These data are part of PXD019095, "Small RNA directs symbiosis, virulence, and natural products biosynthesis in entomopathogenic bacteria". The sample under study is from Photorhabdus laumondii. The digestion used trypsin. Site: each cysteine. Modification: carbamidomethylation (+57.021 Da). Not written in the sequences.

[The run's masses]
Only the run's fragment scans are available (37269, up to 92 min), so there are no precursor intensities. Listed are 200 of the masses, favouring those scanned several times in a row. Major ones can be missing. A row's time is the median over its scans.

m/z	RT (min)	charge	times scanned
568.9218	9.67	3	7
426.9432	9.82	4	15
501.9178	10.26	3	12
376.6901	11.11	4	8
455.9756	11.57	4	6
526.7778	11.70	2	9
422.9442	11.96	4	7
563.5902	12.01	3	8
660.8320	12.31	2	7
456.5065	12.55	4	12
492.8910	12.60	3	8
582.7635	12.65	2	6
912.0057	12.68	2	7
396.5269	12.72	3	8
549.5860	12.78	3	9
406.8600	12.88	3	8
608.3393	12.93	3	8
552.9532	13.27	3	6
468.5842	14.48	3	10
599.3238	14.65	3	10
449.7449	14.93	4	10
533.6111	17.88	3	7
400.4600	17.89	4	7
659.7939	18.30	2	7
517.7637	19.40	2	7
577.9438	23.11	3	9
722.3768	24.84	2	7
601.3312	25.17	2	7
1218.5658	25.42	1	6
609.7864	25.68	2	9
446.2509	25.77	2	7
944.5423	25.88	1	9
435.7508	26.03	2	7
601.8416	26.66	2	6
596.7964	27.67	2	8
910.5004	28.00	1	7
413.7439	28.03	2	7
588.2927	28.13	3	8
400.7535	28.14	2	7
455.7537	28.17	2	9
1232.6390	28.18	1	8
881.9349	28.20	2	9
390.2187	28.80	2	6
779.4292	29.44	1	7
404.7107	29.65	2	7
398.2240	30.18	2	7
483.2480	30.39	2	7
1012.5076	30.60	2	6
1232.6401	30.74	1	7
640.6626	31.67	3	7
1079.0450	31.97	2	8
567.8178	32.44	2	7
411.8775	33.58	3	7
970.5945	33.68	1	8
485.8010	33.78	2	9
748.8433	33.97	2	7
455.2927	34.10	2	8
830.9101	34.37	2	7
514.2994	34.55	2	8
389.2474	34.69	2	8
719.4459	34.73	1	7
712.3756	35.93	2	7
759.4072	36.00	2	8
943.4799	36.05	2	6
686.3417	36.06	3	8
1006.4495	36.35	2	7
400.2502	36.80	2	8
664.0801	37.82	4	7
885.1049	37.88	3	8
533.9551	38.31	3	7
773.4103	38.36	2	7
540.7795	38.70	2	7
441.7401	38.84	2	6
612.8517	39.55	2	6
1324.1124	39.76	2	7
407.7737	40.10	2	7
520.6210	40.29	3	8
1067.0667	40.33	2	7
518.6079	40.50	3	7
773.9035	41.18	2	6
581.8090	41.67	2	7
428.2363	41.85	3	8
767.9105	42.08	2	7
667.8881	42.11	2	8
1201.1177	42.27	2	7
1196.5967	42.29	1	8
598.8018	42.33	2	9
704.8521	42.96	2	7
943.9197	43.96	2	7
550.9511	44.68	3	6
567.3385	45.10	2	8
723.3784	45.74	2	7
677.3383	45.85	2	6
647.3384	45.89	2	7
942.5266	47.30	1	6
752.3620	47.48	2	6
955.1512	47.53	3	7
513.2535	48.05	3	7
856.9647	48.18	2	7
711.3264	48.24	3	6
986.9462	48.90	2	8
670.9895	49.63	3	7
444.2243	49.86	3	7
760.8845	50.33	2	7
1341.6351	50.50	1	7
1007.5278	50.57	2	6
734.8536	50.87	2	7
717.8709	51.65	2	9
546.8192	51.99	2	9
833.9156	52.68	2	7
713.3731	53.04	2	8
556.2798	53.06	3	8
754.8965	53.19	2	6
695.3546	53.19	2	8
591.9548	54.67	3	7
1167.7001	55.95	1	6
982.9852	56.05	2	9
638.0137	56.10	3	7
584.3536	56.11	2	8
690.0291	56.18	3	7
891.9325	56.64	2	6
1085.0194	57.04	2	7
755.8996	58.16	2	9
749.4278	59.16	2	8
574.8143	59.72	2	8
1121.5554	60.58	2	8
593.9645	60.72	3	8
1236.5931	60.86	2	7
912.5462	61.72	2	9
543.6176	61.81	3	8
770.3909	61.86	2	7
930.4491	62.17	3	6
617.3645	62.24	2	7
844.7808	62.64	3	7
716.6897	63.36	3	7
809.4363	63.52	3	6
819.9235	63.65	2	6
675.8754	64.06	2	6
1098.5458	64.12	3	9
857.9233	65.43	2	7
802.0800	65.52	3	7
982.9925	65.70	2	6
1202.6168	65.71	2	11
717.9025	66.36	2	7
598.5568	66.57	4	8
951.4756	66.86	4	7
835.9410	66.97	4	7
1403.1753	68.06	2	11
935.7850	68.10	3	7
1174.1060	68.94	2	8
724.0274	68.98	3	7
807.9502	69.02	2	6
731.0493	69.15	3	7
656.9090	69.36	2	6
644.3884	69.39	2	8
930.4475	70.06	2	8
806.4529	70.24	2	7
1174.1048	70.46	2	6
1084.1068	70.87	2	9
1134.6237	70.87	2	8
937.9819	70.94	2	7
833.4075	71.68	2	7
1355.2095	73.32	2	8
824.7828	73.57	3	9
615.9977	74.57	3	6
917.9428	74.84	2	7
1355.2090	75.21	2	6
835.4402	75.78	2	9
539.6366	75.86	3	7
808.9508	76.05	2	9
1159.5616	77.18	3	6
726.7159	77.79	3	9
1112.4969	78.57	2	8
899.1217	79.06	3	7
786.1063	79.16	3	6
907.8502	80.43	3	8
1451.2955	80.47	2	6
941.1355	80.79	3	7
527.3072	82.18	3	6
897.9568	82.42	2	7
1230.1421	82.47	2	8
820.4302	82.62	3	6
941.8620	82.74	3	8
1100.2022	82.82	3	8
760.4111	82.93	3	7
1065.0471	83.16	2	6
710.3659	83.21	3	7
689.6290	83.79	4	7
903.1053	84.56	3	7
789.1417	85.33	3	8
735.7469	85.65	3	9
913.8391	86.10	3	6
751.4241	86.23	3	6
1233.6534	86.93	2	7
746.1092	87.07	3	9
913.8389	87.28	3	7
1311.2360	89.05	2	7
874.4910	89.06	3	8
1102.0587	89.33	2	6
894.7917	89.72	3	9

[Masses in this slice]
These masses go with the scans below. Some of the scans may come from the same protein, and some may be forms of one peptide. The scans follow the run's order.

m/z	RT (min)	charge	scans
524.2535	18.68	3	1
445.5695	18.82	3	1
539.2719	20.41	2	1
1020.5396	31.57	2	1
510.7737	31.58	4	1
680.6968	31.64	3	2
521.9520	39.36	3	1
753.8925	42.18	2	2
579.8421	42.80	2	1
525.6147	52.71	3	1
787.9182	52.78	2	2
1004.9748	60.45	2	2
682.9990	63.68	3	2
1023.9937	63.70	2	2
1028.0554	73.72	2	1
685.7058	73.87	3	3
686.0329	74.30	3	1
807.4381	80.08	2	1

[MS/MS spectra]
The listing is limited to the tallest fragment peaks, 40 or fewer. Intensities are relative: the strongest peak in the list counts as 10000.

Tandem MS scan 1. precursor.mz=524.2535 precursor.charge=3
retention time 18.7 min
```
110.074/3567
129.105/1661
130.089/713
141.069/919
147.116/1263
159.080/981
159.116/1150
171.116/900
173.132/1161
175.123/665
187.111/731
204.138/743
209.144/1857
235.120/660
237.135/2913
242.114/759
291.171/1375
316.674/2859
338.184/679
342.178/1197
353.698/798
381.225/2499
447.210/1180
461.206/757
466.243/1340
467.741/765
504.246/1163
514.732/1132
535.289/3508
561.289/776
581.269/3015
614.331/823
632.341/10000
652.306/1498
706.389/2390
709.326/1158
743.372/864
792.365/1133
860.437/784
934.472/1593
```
Peak labels:
147.116: y1
447.210: b8²⁺
129.105: y1-H2O
130.089: y1-NH3
860.437: y8-H2O
Peptide call: EYNKTGEALGTMEK - 60%
Source protein: chitinase (GPY51_16365, A0A6L9JUS0), if the peptide is right

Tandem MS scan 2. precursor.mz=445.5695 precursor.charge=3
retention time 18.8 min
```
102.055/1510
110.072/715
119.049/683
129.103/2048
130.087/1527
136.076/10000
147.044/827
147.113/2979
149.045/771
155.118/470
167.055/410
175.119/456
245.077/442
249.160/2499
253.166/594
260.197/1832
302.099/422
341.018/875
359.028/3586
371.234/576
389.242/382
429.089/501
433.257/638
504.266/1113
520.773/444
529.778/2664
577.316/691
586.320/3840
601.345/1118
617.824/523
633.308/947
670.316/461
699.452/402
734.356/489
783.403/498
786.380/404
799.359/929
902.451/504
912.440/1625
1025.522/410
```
Peak labels:
147.113: y1
260.197: y2
389.242: y3
504.266: y4
633.308: y5
734.356: y6
902.451: y8
529.778: y9²⁺
586.320: y10²⁺
433.257: b3
601.345: b5
129.103: y1-H2O
130.087: y1-NH3
371.234: y3-H2O
520.773: y9-H2O²⁺
577.316: y10-H2O²⁺
249.160: a2
245.077: internal ED
102.055: immonium E
136.076: immonium Y
Peptide call: YIRPATEDEIK - 99%
Source protein: chitinase (GPY51_16365, A0A6L9JUS0)

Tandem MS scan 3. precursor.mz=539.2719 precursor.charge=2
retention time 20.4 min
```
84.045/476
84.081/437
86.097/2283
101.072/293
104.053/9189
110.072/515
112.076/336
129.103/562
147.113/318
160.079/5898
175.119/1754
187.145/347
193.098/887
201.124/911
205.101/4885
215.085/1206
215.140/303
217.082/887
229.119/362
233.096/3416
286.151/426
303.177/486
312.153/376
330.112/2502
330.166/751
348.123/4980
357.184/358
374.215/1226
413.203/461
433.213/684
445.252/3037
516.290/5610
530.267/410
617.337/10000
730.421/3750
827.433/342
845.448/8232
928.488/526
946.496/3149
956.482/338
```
Peak labels:
175.119: y1
303.177: y2
374.215: y3
445.252: y4
516.290: y5
617.337: y6
730.421: y7
845.448: y8
946.496: y9
233.096: b2
348.123: b3
286.151: y2-NH3
827.433: y8-H2O
928.488: y9-H2O
215.085: b2-H2O
330.112: b3-H2O
205.101: a2
530.267: precursor-H2O²⁺
187.145: internal LT-CO
201.124: internal DL-CO
215.140: internal LT
217.082: internal TD
229.119: internal DL
312.153: internal TDL-H2O
330.166: internal TDL
84.045: immonium Q-NH3
86.097: immonium L/I
101.072: immonium Q
104.053: immonium M
Peptide call: MTDLTAAAQR - 99%
Source protein: Deoxyribose-phosphate aldolase (deoC, Q7N932)

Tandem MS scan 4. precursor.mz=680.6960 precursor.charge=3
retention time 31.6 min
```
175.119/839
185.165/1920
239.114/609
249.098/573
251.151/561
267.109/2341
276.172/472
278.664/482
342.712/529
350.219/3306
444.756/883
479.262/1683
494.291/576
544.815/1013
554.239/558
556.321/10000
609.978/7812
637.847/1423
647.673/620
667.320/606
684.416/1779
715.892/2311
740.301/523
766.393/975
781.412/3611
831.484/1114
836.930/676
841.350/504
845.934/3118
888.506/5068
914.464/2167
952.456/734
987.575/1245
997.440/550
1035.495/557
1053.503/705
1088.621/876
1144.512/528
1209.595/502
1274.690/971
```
Peak labels:
175.119: y1
556.321: y6
278.664: y6²⁺
684.416: y7
342.712: y7²⁺
831.484: y8
888.506: y9
444.756: y9²⁺
987.575: y10
494.291: y10²⁺
1088.621: y11
544.815: y11²⁺
1274.690: y13
637.847: y13²⁺
715.892: y15²⁺
781.412: y16²⁺
845.934: y17²⁺
914.464: y18²⁺
609.978: y18³⁺
647.673: y19³⁺
350.219: b3
479.262: b4
667.320: b6
766.393: b7
952.456: b9
1053.503: b10
1209.595: b12
836.930: y17-H2O²⁺
1035.495: b10-H2O
185.165: a2
239.114: internal HE-CO
249.098: internal HE-H2O
251.151: internal IH
267.109: internal HE
276.172: internal FK
Peptide call: VIHEMGVGETVGFKPAGGVR - 99%
Source protein: Deoxyribose-phosphate aldolase (deoC, Q7N932)

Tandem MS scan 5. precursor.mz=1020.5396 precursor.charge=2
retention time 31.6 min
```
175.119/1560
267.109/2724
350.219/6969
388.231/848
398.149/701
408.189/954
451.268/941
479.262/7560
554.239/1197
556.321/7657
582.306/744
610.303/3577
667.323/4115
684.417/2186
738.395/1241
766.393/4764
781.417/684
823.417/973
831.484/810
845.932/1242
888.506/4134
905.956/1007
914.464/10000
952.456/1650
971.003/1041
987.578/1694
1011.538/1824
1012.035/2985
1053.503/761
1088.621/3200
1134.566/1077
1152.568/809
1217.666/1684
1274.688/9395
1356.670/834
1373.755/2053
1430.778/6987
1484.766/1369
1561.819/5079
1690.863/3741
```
Same neutral mass as scan 4, at another charge and at about the same time. The peaks in common include scan 4's y8, y9, y10, y11, y13, y16²⁺, y17²⁺ and y18²⁺.
Peak labels:
175.119: y1
388.231: y4
556.321: y6
684.417: y7
831.484: y8
888.506: y9
987.578: y10
1088.621: y11
1217.666: y12
1274.688: y13
1373.755: y14
1430.778: y15
1561.819: y16
781.417: y16²⁺
1690.863: y17
845.932: y17²⁺
914.464: y18²⁺
971.003: y19²⁺
350.219: b3
479.262: b4
610.303: b5
667.323: b6
766.393: b7
823.417: b8
952.456: b9
1053.503: b10
1152.568: b11
1356.670: b13
1484.766: b14
905.956: y18-NH3²⁺
1134.566: b11-H2O
451.268: a4
582.306: a5
738.395: a7
1011.538: precursor-H2O²⁺
1012.035: precursor-NH3²⁺
267.109: internal HE
398.149: internal HEM
Peptide call: VIHEMGVGETVGFKPAGGVR - 99%
Source protein: Deoxyribose-phosphate aldolase (deoC, Q7N932)

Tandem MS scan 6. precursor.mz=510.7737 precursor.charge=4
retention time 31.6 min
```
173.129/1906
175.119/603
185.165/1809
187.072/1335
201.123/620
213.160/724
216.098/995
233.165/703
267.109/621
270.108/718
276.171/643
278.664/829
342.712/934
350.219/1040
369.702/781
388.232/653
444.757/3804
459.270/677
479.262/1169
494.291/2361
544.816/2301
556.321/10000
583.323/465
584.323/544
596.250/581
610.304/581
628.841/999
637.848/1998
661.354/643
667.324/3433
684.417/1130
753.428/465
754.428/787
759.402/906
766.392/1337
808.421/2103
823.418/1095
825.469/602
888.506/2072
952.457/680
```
Same neutral mass as scan 4, at another charge and at about the same time. The peaks in common include that scan's y6²⁺, y7, y7²⁺, y9, y9²⁺, y10²⁺, y11²⁺ and y13²⁺.
Peak labels:
175.119: y1
388.232: y4
459.270: y5
556.321: y6
278.664: y6²⁺
684.417: y7
342.712: y7²⁺
888.506: y9
444.757: y9²⁺
494.291: y10²⁺
544.816: y11²⁺
637.848: y13²⁺
213.160: b2
350.219: b3
479.262: b4
610.304: b5
667.324: b6
766.392: b7
823.418: b8
952.457: b9
628.841: y13-H2O²⁺
185.165: a2
173.129: internal TV-CO
187.072: internal GE
201.123: internal TV
267.109: internal HE
276.171: internal FK
Peptide call: VIHEMGVGETVGFKPAGGVR - 99%
Source protein: Deoxyribose-phosphate aldolase (deoC, Q7N932)

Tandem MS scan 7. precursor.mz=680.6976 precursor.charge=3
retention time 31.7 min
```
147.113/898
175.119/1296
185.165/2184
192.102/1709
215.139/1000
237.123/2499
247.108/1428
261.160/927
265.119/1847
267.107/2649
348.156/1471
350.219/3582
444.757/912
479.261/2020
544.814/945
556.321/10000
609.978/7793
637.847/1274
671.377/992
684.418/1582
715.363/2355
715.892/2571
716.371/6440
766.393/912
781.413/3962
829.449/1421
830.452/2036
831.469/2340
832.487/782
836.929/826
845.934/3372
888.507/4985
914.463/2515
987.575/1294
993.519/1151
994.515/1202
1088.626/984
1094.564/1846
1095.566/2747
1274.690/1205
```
The same precursor as scan 4 and at about the same time. The peaks in common include scan 4's y11²⁺, y13, y13²⁺, y15²⁺, y16²⁺, y17²⁺, y18²⁺ and y18³⁺.
Peak labels:
175.119: y1
556.321: y6
684.418: y7
888.507: y9
444.757: y9²⁺
987.575: y10
1088.626: y11
544.814: y11²⁺
1274.690: y13
637.847: y13²⁺
715.892: y15²⁺
781.413: y16²⁺
845.934: y17²⁺
914.463: y18²⁺
609.978: y18³⁺
350.219: b3
479.261: b4
766.393: b7
836.929: y17-H2O²⁺
185.165: a2
267.107: internal HE
Peptide call: VIHEMGVGETVGFKPAGGVR - 99%
Source protein: Deoxyribose-phosphate aldolase (deoC, Q7N932)

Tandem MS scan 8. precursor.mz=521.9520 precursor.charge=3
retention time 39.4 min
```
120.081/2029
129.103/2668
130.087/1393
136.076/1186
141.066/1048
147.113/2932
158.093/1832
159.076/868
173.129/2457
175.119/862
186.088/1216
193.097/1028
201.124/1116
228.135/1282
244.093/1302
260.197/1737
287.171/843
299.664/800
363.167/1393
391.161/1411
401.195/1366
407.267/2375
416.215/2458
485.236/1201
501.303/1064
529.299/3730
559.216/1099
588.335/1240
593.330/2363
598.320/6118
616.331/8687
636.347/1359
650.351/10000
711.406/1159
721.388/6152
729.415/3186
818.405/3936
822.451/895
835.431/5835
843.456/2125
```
Peak labels:
147.113: y1
260.197: y2
407.267: y3
593.330: y5
650.351: y6
721.388: y7
835.431: y8
287.171: b3
416.215: b4
529.299: b5
616.331: b6
729.415: b7
843.456: b8
129.103: y1-H2O
130.087: y1-NH3
818.405: y8-NH3
598.320: b6-H2O
299.664: b6-H2O²⁺
711.406: b7-H2O
501.303: a5
588.335: a6
141.066: internal AS-H2O
158.093: internal NA-CO
159.076: internal AS
173.129: internal IS-CO
186.088: internal NA
201.124: internal IS
228.135: internal IN
244.093: internal GAD
391.161: internal GADF
120.081: immonium F
Peptide call: KASEISINAGADFIK - 99%
Source protein: Deoxyribose-phosphate aldolase (deoC, Q7N932)

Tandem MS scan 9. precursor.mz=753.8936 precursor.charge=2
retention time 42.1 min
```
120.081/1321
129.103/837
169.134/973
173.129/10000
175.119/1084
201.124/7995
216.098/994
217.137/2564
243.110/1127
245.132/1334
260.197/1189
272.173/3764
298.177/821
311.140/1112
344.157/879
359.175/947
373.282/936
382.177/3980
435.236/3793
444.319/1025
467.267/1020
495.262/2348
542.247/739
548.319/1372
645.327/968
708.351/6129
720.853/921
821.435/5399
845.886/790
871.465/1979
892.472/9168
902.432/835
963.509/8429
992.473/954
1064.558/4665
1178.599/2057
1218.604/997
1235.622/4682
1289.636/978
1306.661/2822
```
Peak labels:
175.119: y1
272.173: y2
435.236: y3
548.319: y4
708.351: y5
821.435: y6
892.472: y7
963.509: y8
1064.558: y9
1178.599: y10
1306.661: y12
201.124: b2
1289.636: y12-NH3
173.129: a2
216.098: internal NT
243.110: internal AGN
344.157: internal AGNT
Peptide call: SLAGNTAAICIYPR - 99%
Source protein: Deoxyribose-phosphate aldolase (deoC, Q7N932)

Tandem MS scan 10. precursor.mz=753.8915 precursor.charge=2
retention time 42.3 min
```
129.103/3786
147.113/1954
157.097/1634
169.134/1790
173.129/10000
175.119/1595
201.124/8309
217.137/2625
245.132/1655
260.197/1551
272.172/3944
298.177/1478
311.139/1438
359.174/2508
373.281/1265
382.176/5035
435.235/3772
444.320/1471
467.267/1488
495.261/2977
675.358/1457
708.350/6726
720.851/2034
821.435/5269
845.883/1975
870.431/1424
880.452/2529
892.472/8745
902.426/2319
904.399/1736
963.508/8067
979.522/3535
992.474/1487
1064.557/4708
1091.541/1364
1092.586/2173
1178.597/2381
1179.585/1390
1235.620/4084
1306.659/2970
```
The same precursor as scan 9 and at about the same time. Shared peaks include that scan's y3, y5, y6, y7, y8, y9, y10 and y12.
Peak labels:
175.119: y1
272.172: y2
435.235: y3
708.350: y5
821.435: y6
892.472: y7
963.508: y8
1064.557: y9
1178.597: y10
1306.659: y12
201.124: b2
1235.620: b12
173.129: a2
1179.585: y10 iso1
Peptide call: SLAGNTAAICIYPR - 99%
Source protein: Deoxyribose-phosphate aldolase (deoC, Q7N932)

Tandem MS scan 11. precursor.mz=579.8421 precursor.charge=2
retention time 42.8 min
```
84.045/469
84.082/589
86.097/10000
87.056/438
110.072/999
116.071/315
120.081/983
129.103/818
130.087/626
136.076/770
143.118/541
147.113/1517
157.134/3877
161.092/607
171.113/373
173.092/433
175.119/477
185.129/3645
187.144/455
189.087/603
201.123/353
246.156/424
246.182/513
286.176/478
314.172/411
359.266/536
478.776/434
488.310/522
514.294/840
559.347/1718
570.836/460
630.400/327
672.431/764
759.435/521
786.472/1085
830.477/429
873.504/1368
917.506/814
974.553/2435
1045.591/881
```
Peak labels:
147.113: y1
246.182: y2
359.266: y3
488.310: y4
559.347: y5
672.431: y6
786.472: y7
873.504: y8
974.553: y9
1045.591: y10
185.129: b2
286.176: b3
129.103: y1-H2O
130.087: y1-NH3
478.776: y9-H2O²⁺
514.294: y10-H2O²⁺
157.134: a2
570.836: precursor-H2O²⁺
161.092: internal TS-CO
173.092: internal AT
189.087: internal TS
314.172: internal IAE
84.045: immonium E-H2O
84.082: immonium K-NH3
86.097: immonium L/I
87.056: immonium N
Peptide call: LATSNIAELVK - 99%
Source protein: chitinase (GPY51_16365, A0A6L9JUS0)

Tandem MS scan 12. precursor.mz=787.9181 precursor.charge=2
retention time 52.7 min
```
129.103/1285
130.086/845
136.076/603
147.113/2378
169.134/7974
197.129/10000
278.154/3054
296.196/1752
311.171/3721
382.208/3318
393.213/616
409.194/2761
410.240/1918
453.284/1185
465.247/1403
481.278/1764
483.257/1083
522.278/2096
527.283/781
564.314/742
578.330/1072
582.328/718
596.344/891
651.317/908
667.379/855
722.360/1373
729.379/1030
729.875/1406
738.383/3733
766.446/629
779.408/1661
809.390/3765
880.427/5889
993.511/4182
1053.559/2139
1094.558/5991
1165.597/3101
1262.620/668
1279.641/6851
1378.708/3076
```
Peak labels:
147.113: y1
278.154: y2
409.194: y3
522.278: y4
651.317: y5
722.360: y6
809.390: y7
880.427: y8
993.511: y9
1094.558: y10
1165.597: y11
1279.641: y12
1378.708: y13
738.383: y14²⁺
197.129: b2
296.196: b3
410.240: b4
481.278: b5
582.328: b6
766.446: b8
1053.559: b11
129.103: y1-H2O
130.086: y1-NH3
1262.620: y12-NH3
729.379: y14-H2O²⁺
729.875: y14-NH3²⁺
393.213: b4-NH3
564.314: b6-H2O
169.134: a2
453.284: a5
779.408: precursor-NH3²⁺
311.171: internal PVN
382.208: internal PVNA
483.257: internal PVNAT
596.344: internal PVNATL
Peptide call: VPVNATLASAEIMMK - 99%
Source protein: Deoxyribose-phosphate aldolase (deoC, Q7N932)

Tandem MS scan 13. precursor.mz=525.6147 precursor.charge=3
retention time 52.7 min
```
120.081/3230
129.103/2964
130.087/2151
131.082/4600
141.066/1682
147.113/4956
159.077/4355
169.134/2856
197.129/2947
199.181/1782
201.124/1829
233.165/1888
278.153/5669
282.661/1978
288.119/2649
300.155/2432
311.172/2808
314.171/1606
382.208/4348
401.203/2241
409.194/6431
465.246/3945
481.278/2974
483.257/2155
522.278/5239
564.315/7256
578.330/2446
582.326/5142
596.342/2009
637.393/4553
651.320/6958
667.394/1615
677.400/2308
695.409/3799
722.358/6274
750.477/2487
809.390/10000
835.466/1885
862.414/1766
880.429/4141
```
The same neutral mass as scan 12, in a different charge state and at about the same time. Recurring here: that scan's y1, y2, y3, y4, y5, y6, y7 and y8.
Peak labels:
147.113: y1
278.153: y2
409.194: y3
522.278: y4
651.320: y5
722.358: y6
809.390: y7
880.429: y8
197.129: b2
481.278: b5
582.326: b6
695.409: b7
129.103: y1-H2O
130.087: y1-NH3
862.414: y8-H2O
564.315: b6-H2O
677.400: b7-H2O
835.466: b9-H2O
169.134: a2
131.082: internal AS-CO
141.066: internal AS-H2O
159.077: internal AS
288.119: internal SAE
311.172: internal PVN
314.171: internal AEI
382.208: internal PVNA
401.203: internal SAEI
483.257: internal PVNAT
596.342: internal PVNATL
Peptide call: VPVNATLASAEIMMK - 99%
Source protein: Deoxyribose-phosphate aldolase (deoC, Q7N932)

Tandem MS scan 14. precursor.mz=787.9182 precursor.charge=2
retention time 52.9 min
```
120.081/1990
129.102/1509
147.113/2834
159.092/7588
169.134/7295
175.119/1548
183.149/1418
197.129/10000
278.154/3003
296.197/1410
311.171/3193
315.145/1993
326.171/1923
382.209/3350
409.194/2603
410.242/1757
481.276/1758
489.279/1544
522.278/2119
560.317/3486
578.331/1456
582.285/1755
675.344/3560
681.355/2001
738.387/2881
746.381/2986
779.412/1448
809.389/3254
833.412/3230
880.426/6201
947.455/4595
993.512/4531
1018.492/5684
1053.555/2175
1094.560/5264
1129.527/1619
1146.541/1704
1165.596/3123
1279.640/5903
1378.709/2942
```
Same precursor as scan 12 and at about the same time. The peaks in common include scan 12's y7, y8, y9, y10, y11, y12, y13 and y14²⁺.
Peak labels:
147.113: y1
278.154: y2
409.194: y3
522.278: y4
809.389: y7
880.426: y8
993.512: y9
1094.560: y10
1165.596: y11
1279.640: y12
1378.709: y13
738.387: y14²⁺
197.129: b2
296.197: b3
410.242: b4
481.276: b5
1053.555: b11
129.102: y1-H2O
169.134: a2
779.412: precursor-NH3²⁺
311.171: internal PVN
382.209: internal PVNA
Peptide call: VPVNATLASAEIMMK - 99%
Source protein: Deoxyribose-phosphate aldolase (deoC, Q7N932)

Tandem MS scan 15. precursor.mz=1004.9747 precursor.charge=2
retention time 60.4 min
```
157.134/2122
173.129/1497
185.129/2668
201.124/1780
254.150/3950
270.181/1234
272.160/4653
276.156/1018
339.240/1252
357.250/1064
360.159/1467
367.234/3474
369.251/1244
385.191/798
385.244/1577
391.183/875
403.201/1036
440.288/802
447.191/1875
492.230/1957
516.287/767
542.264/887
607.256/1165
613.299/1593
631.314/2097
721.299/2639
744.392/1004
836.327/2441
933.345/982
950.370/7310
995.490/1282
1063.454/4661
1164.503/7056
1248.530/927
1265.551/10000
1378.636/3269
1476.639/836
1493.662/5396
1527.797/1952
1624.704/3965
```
Peak labels:
276.156: y2
391.183: y3
492.230: y4
607.256: y5
721.299: y6
836.327: y7
950.370: y8
1063.454: y9
1164.503: y10
1265.551: y11
1378.636: y12
1493.662: y13
1624.704: y14
185.129: b2
272.160: b3
385.244: b4
516.287: b5
631.314: b6
744.392: b7
933.345: y8-NH3
1248.530: y11-NH3
1476.639: y13-NH3
254.150: b3-H2O
367.234: b4-H2O
613.299: b6-H2O
157.134: a2
357.250: a4
173.129: internal LS-CO
201.124: internal LS
360.159: internal LMD
447.191: internal SLMD
Peptide call: ALSLMDLTTLNDNDTDEK - 99%
Source protein: Deoxyribose-phosphate aldolase (deoC, Q7N932)

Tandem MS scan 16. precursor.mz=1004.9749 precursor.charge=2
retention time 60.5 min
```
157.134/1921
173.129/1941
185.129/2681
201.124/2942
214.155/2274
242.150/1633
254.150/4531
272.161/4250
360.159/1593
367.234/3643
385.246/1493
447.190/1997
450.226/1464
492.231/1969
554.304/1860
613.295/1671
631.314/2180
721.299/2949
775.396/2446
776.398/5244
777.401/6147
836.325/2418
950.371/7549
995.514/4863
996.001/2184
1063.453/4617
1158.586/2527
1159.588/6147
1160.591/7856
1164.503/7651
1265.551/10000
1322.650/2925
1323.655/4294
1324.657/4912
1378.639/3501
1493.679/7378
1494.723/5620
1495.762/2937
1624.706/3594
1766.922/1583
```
The same precursor as scan 15 and at about the same time. The peaks in common include that scan's y6, y7, y8, y9, y10, y11, y12 and y14.
Peak labels:
492.231: y4
721.299: y6
836.325: y7
950.371: y8
1063.453: y9
1164.503: y10
1265.551: y11
1378.639: y12
1624.706: y14
185.129: b2
272.161: b3
385.246: b4
631.314: b6
254.150: b3-H2O
367.234: b4-H2O
157.134: a2
173.129: internal LS-CO
201.124: internal LS
360.159: internal LMD
447.190: internal SLMD
Peptide call: ALSLMDLTTLNDNDTDEK - 99%
Source protein: Deoxyribose-phosphate aldolase (deoC, Q7N932)

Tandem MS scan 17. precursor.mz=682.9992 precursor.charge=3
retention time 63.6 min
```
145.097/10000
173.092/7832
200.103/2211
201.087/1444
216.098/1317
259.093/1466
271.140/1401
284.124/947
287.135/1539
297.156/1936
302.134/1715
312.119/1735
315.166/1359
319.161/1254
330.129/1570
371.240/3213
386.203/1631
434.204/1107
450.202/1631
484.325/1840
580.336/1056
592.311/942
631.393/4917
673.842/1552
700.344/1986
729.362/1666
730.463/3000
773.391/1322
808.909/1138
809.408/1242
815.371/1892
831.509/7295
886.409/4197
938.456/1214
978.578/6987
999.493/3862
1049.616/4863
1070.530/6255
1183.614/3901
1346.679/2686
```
Peak labels:
319.161: y3
450.202: y4
700.344: y6
815.371: y7
886.409: y8
999.493: y9
1070.530: y10
1183.614: y11
592.311: y11²⁺
1346.679: y12
673.842: y12²⁺
773.391: y14²⁺
808.909: y15²⁺
173.092: b2
302.134: b3
729.362: y13-NH3²⁺
284.124: b3-H2O
145.097: a2
200.103: internal AQ
201.087: internal AE
259.093: internal EE
271.140: internal AAQ
312.119: internal AEE-H2O
330.129: internal AEE
434.204: internal AAQY
809.408: y15²⁺ iso1
Peptide call: TAEEAAQYLALADHIMGDK - 99%
Source protein: Deoxyribose-phosphate aldolase (deoC, Q7N932)
Likely co-fragmented peptide: VSQAFTVFLPVR (2+, m/z 682.39): b3 315.166, y3 371.240, b4 386.203, y4 484.325, y5 631.393, y6 730.463, y7 831.509, y8 978.578, y9 1049.616

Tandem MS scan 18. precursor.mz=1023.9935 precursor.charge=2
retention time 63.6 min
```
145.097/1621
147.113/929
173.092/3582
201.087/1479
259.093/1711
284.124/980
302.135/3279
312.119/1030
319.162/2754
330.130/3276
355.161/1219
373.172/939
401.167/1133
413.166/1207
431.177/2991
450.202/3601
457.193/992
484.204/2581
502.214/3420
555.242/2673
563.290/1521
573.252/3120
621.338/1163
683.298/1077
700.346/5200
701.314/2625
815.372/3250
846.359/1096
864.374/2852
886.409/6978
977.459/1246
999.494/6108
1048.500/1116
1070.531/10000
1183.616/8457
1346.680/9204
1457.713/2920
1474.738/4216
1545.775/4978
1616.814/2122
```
The same neutral mass as scan 17, at another charge and at about the same time. The peaks in common include that scan's y4, y6, y7, y8, y9, y10, y11 and y12.
Peak labels:
147.113: y1
319.162: y3
450.202: y4
563.290: y5
700.346: y6
815.372: y7
886.409: y8
999.494: y9
1070.531: y10
1183.616: y11
1346.680: y12
1474.738: y13
1545.775: y14
1616.814: y15
173.092: b2
302.135: b3
431.177: b4
502.214: b5
573.252: b6
701.314: b7
864.374: b8
977.459: b9
1048.500: b10
1457.713: y13-NH3
284.124: b3-H2O
413.166: b4-H2O
484.204: b5-H2O
555.242: b6-H2O
683.298: b7-H2O
846.359: b8-H2O
145.097: a2
201.087: internal AE
259.093: internal EE
312.119: internal AEE-H2O
330.130: internal AEE
401.167: internal AEEA
Peptide call: TAEEAAQYLALADHIMGDK - 99%
Source protein: Deoxyribose-phosphate aldolase (deoC, Q7N932)

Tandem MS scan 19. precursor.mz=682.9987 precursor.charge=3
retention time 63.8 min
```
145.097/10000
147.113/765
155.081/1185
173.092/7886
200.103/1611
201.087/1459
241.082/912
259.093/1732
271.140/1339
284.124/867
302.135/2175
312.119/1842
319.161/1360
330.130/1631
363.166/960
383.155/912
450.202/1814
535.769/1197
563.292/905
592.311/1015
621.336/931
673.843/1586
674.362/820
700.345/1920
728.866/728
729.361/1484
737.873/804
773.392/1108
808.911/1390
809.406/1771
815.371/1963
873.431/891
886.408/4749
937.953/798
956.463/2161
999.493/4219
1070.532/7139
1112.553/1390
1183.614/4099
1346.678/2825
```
The same precursor as scan 17 and at about the same time. Shared peaks include that scan's y9, y10, y11, y11²⁺, y12, y12²⁺, y14²⁺ and y15²⁺.
Peak labels:
147.113: y1
319.161: y3
450.202: y4
563.292: y5
700.345: y6
815.371: y7
886.408: y8
999.493: y9
1070.532: y10
535.769: y10²⁺
1183.614: y11
592.311: y11²⁺
1346.678: y12
673.843: y12²⁺
737.873: y13²⁺
773.392: y14²⁺
808.911: y15²⁺
873.431: y16²⁺
937.953: y17²⁺
173.092: b2
302.135: b3
728.866: y13-H2O²⁺
729.361: y13-NH3²⁺
155.081: b2-H2O
284.124: b3-H2O
145.097: a2
200.103: internal AQ
201.087: internal AE
241.082: internal EE-H2O
259.093: internal EE
271.140: internal AAQ
312.119: internal AEE-H2O
330.130: internal AEE
363.166: internal AQY
809.406: y15²⁺ iso1
Peptide call: TAEEAAQYLALADHIMGDK - 99%
Source protein: Deoxyribose-phosphate aldolase (deoC, Q7N932)

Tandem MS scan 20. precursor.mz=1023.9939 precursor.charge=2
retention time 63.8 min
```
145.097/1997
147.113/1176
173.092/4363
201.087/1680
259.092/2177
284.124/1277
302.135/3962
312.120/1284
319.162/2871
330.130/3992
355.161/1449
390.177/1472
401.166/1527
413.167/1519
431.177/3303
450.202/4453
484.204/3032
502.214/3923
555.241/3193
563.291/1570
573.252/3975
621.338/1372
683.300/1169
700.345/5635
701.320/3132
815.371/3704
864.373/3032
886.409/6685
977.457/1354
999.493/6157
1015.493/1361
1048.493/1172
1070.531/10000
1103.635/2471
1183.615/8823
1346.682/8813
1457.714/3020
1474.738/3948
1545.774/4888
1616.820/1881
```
Same precursor as scan 18 and at about the same time. Recurring here: scan 18's y8, y9, y10, y11, y12, y13, y14 and y15.
Peak labels:
147.113: y1
319.162: y3
450.202: y4
563.291: y5
700.345: y6
815.371: y7
886.409: y8
999.493: y9
1070.531: y10
1183.615: y11
1346.682: y12
1474.738: y13
1545.774: y14
1616.820: y15
173.092: b2
302.135: b3
431.177: b4
502.214: b5
573.252: b6
864.373: b8
977.457: b9
1048.493: b10
1457.714: y13-NH3
284.124: b3-H2O
413.167: b4-H2O
484.204: b5-H2O
555.241: b6-H2O
683.300: b7-H2O
145.097: a2
201.087: internal AE
259.092: internal EE
312.120: internal AEE-H2O
330.130: internal AEE
401.166: internal AEEA
Peptide call: TAEEAAQYLALADHIMGDK - 99%
Source protein: Deoxyribose-phosphate aldolase (deoC, Q7N932)

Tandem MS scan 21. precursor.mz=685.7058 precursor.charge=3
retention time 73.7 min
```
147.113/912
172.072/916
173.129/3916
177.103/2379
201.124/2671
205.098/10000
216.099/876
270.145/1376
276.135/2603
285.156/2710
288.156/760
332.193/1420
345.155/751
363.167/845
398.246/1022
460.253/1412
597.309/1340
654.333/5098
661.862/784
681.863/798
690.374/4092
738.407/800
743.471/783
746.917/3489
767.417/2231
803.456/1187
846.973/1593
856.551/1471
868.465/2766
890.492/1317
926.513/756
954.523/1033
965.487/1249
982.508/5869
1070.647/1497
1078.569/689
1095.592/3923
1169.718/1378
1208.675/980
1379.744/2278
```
Peak labels:
147.113: y1
332.193: y3
460.253: y4
597.309: y5
654.333: y6
767.417: y7
868.465: y8
982.508: y9
1095.592: y10
1208.675: y11
661.862: y12²⁺
1379.744: y13
690.374: y13²⁺
746.917: y14²⁺
803.456: y15²⁺
846.973: y16²⁺
890.492: y17²⁺
954.523: y19²⁺
205.098: b2
276.135: b3
363.167: b4
965.487: y9-NH3
1078.569: y10-NH3
681.863: y13-NH3²⁺
738.407: y14-NH3²⁺
345.155: b4-H2O
177.103: a2
172.072: internal GN
216.099: internal NT
270.145: internal SSL-H2O
285.156: internal LGN
288.156: internal SSL
398.246: internal LLGN
Peptide call: FGASSLLGNLLNTLGHQGQK - 99%
Source protein: Deoxyribose-phosphate aldolase (deoC, Q7N932)
Likely co-fragmented peptide: SIVDVIQLEILK (2+, m/z 685.42): b2 201.124, y6 743.471, y7 856.551, y9 1070.647, y10 1169.718

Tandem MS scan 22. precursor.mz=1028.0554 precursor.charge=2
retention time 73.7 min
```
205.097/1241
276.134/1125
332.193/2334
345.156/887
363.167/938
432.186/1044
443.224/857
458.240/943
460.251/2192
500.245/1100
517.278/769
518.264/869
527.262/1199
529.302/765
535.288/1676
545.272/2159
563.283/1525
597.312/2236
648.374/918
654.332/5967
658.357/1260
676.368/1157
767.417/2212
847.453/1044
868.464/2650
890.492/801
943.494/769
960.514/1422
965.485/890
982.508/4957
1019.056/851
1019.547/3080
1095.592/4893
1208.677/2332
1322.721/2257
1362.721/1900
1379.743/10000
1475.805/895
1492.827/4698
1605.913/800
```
The same neutral mass as scan 21, in a different charge state and at about the same time. The peaks in common include scan 21's y6, y7, y8, y9, y10, y11, y13 and y17²⁺.
Peak labels:
332.193: y3
460.251: y4
597.312: y5
654.332: y6
767.417: y7
868.464: y8
982.508: y9
1095.592: y10
1208.677: y11
1322.721: y12
1379.743: y13
1492.827: y14
1605.913: y15
890.492: y17²⁺
205.097: b2
276.134: b3
363.167: b4
563.283: b6
676.368: b7
960.514: b10
443.224: y4-NH3
965.485: y9-NH3
1362.721: y13-NH3
1475.805: y14-NH3
345.156: b4-H2O
432.186: b5-H2O
545.272: b6-H2O
658.357: b7-H2O
943.494: b10-NH3
535.288: a6
648.374: a7
1019.056: precursor-H2O²⁺
1019.547: precursor-NH3²⁺
Peptide call: FGASSLLGNLLNTLGHQGQK - 99%
Source protein: Deoxyribose-phosphate aldolase (deoC, Q7N932)

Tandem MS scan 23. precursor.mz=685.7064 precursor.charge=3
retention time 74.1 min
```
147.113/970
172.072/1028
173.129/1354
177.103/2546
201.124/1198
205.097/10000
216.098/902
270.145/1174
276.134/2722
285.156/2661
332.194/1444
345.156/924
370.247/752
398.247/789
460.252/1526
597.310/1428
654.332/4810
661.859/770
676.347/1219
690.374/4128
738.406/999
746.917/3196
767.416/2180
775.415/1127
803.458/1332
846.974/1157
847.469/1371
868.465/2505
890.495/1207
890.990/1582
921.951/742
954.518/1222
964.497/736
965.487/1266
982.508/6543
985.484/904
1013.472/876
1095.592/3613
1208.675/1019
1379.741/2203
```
The same neutral mass as scan 22, in a different charge state and at about the same time. The peaks in common include that scan's y6, y7, y8, y9, y10, y11, y13 and y17²⁺.
Peak labels:
147.113: y1
332.194: y3
460.252: y4
597.310: y5
654.332: y6
767.416: y7
868.465: y8
982.508: y9
1095.592: y10
1208.675: y11
661.859: y12²⁺
1379.741: y13
690.374: y13²⁺
746.917: y14²⁺
803.458: y15²⁺
846.974: y16²⁺
890.495: y17²⁺
954.518: y19²⁺
205.097: b2
276.134: b3
964.497: y9-H2O
965.487: y9-NH3
738.406: y14-NH3²⁺
345.156: b4-H2O
177.103: a2
172.072: internal GN
173.129: internal SL-CO
201.124: internal SL
216.098: internal NT
285.156: internal LGN
847.469: y16²⁺ iso1
890.990: y17²⁺ iso1
Peptide call: FGASSLLGNLLNTLGHQGQK - 99%
Source protein: Deoxyribose-phosphate aldolase (deoC, Q7N932)

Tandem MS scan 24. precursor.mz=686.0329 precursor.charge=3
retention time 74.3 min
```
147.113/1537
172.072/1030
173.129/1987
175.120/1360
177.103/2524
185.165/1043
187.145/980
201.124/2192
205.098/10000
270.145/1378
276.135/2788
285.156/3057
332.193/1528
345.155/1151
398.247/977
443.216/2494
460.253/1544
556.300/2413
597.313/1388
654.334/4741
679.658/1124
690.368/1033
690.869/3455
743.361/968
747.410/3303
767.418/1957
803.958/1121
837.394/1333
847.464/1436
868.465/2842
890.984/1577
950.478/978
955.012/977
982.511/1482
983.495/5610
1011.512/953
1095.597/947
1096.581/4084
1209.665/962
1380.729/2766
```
Against scan 23, the neutral mass is about 0.98 Da heavier. The peaks in common include that scan's b3, y1, y3, y4, y5, y6, y7 and y8. Shifted by that mass, divided by the ion's charge: that scan's y9 to 983.495, y10 to 1096.581, y11 to 1209.665, y13 to 1380.729, y13²⁺ to 690.869.
Peak labels:
147.113: y1
332.193: y3
460.253: y4
597.313: y5
654.334: y6
767.418: y7
868.465: y8
983.495: y9
1096.581: y10
1209.665: y11
1380.729: y13
690.869: y13²⁺
747.410: y14²⁺
803.958: y15²⁺
890.984: y17²⁺
955.012: y19²⁺
205.098: b2
276.135: b3
345.155: b4-H2O
177.103: a2
172.072: internal GN
173.129: internal SL-CO
201.124: internal SL
285.156: internal LGN
398.247: internal LLGN
Peptide call: FGASSLLGNLLN[Deamidated]TLGHQGQK - 65% / FGASSLLGN[Deamidated]LLNTLGHQGQK - 35%
The peaks do not settle the modification site.
Source protein: Deoxyribose-phosphate aldolase (deoC, Q7N932)

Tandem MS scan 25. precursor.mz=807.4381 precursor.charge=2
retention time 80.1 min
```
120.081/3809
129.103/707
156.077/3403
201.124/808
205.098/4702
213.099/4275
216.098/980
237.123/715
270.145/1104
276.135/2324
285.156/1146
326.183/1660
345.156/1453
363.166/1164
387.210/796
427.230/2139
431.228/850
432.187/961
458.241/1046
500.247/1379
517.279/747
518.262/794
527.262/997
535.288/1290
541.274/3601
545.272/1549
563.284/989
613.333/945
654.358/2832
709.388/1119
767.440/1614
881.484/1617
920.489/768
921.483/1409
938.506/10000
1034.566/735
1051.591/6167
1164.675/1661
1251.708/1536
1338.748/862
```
Compared with scan 21, this peptide measures about 441.23 Da lighter. Recurring here: that scan's b2, b3 and b4. Shifted by that mass: scan 21's y5 to 156.077 (y1 here), y6 to 213.099 (y2 here), y7 to 326.183 (y3 here), y8 to 427.230 (y4 here), y9 to 541.274 (y5 here).
Peak labels:
156.077: y1
213.099: y2
326.183: y3
427.230: y4
541.274: y5
654.358: y6
767.440: y7
881.484: y8
938.506: y9
1051.591: y10
1164.675: y11
1251.708: y12
1338.748: y13
205.098: b2
276.135: b3
363.166: b4
563.284: b6
920.489: y9-H2O
921.483: y9-NH3
1034.566: y10-NH3
345.156: b4-H2O
432.187: b5-H2O
545.272: b6-H2O
535.288: a6
201.124: internal SL
216.098: internal NT
285.156: internal LGN
120.081: immonium F
Peptide call: FGASSLLGNLLNTLGH - 99%
Source protein: Deoxyribose-phosphate aldolase (deoC, Q7N932)

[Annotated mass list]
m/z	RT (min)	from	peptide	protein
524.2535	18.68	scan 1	EYNKTGEALGTMEK (uncertain)	chitinase (A0A6L9JUS0), if the peptide is right
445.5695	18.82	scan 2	YIRPATEDEIK	chitinase (A0A6L9JUS0)
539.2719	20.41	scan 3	MTDLTAAAQR	deoC
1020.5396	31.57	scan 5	VIHEMGVGETVGFKPAGGVR	deoC
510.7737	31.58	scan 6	VIHEMGVGETVGFKPAGGVR	deoC
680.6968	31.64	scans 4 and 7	VIHEMGVGETVGFKPAGGVR	deoC
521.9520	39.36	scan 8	KASEISINAGADFIK	deoC
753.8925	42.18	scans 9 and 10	SLAGNTAAICIYPR	deoC
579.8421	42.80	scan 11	LATSNIAELVK	chitinase (A0A6L9JUS0)
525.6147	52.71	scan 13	VPVNATLASAEIMMK	deoC
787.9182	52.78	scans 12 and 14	VPVNATLASAEIMMK	deoC
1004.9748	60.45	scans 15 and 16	ALSLMDLTTLNDNDTDEK	deoC
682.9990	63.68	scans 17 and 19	TAEEAAQYLALADHIMGDK	deoC
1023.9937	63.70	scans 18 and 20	TAEEAAQYLALADHIMGDK	deoC
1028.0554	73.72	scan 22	FGASSLLGNLLNTLGHQGQK	deoC
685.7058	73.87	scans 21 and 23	FGASSLLGNLLNTLGHQGQK	deoC
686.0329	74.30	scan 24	FGASSLLGNLLN[Deamidated]TLGHQGQK (site uncertain)	deoC
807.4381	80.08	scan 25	FGASSLLGNLLNTLGH	deoC

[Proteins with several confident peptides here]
- Scans 2 and 11: 2 peptides of chitinase (GPY51_16365, A0A6L9JUS0). These scans cover residues 72-82 and 397-407 of its 622 residues. Scan 1 may belong here too.
- Scans 3, 4, 5, 6, 7, 8, 9, 10, 12, 13, 14, 15, 16, 17, 18, 19, 20, 21, 22, 23, 24 and 25: 9 peptides of Deoxyribose-phosphate aldolase (deoC, Q7N932). These scans cover residues 1-28, 38-51, 153-167, 173-226 and 235-254 of its 259 residues.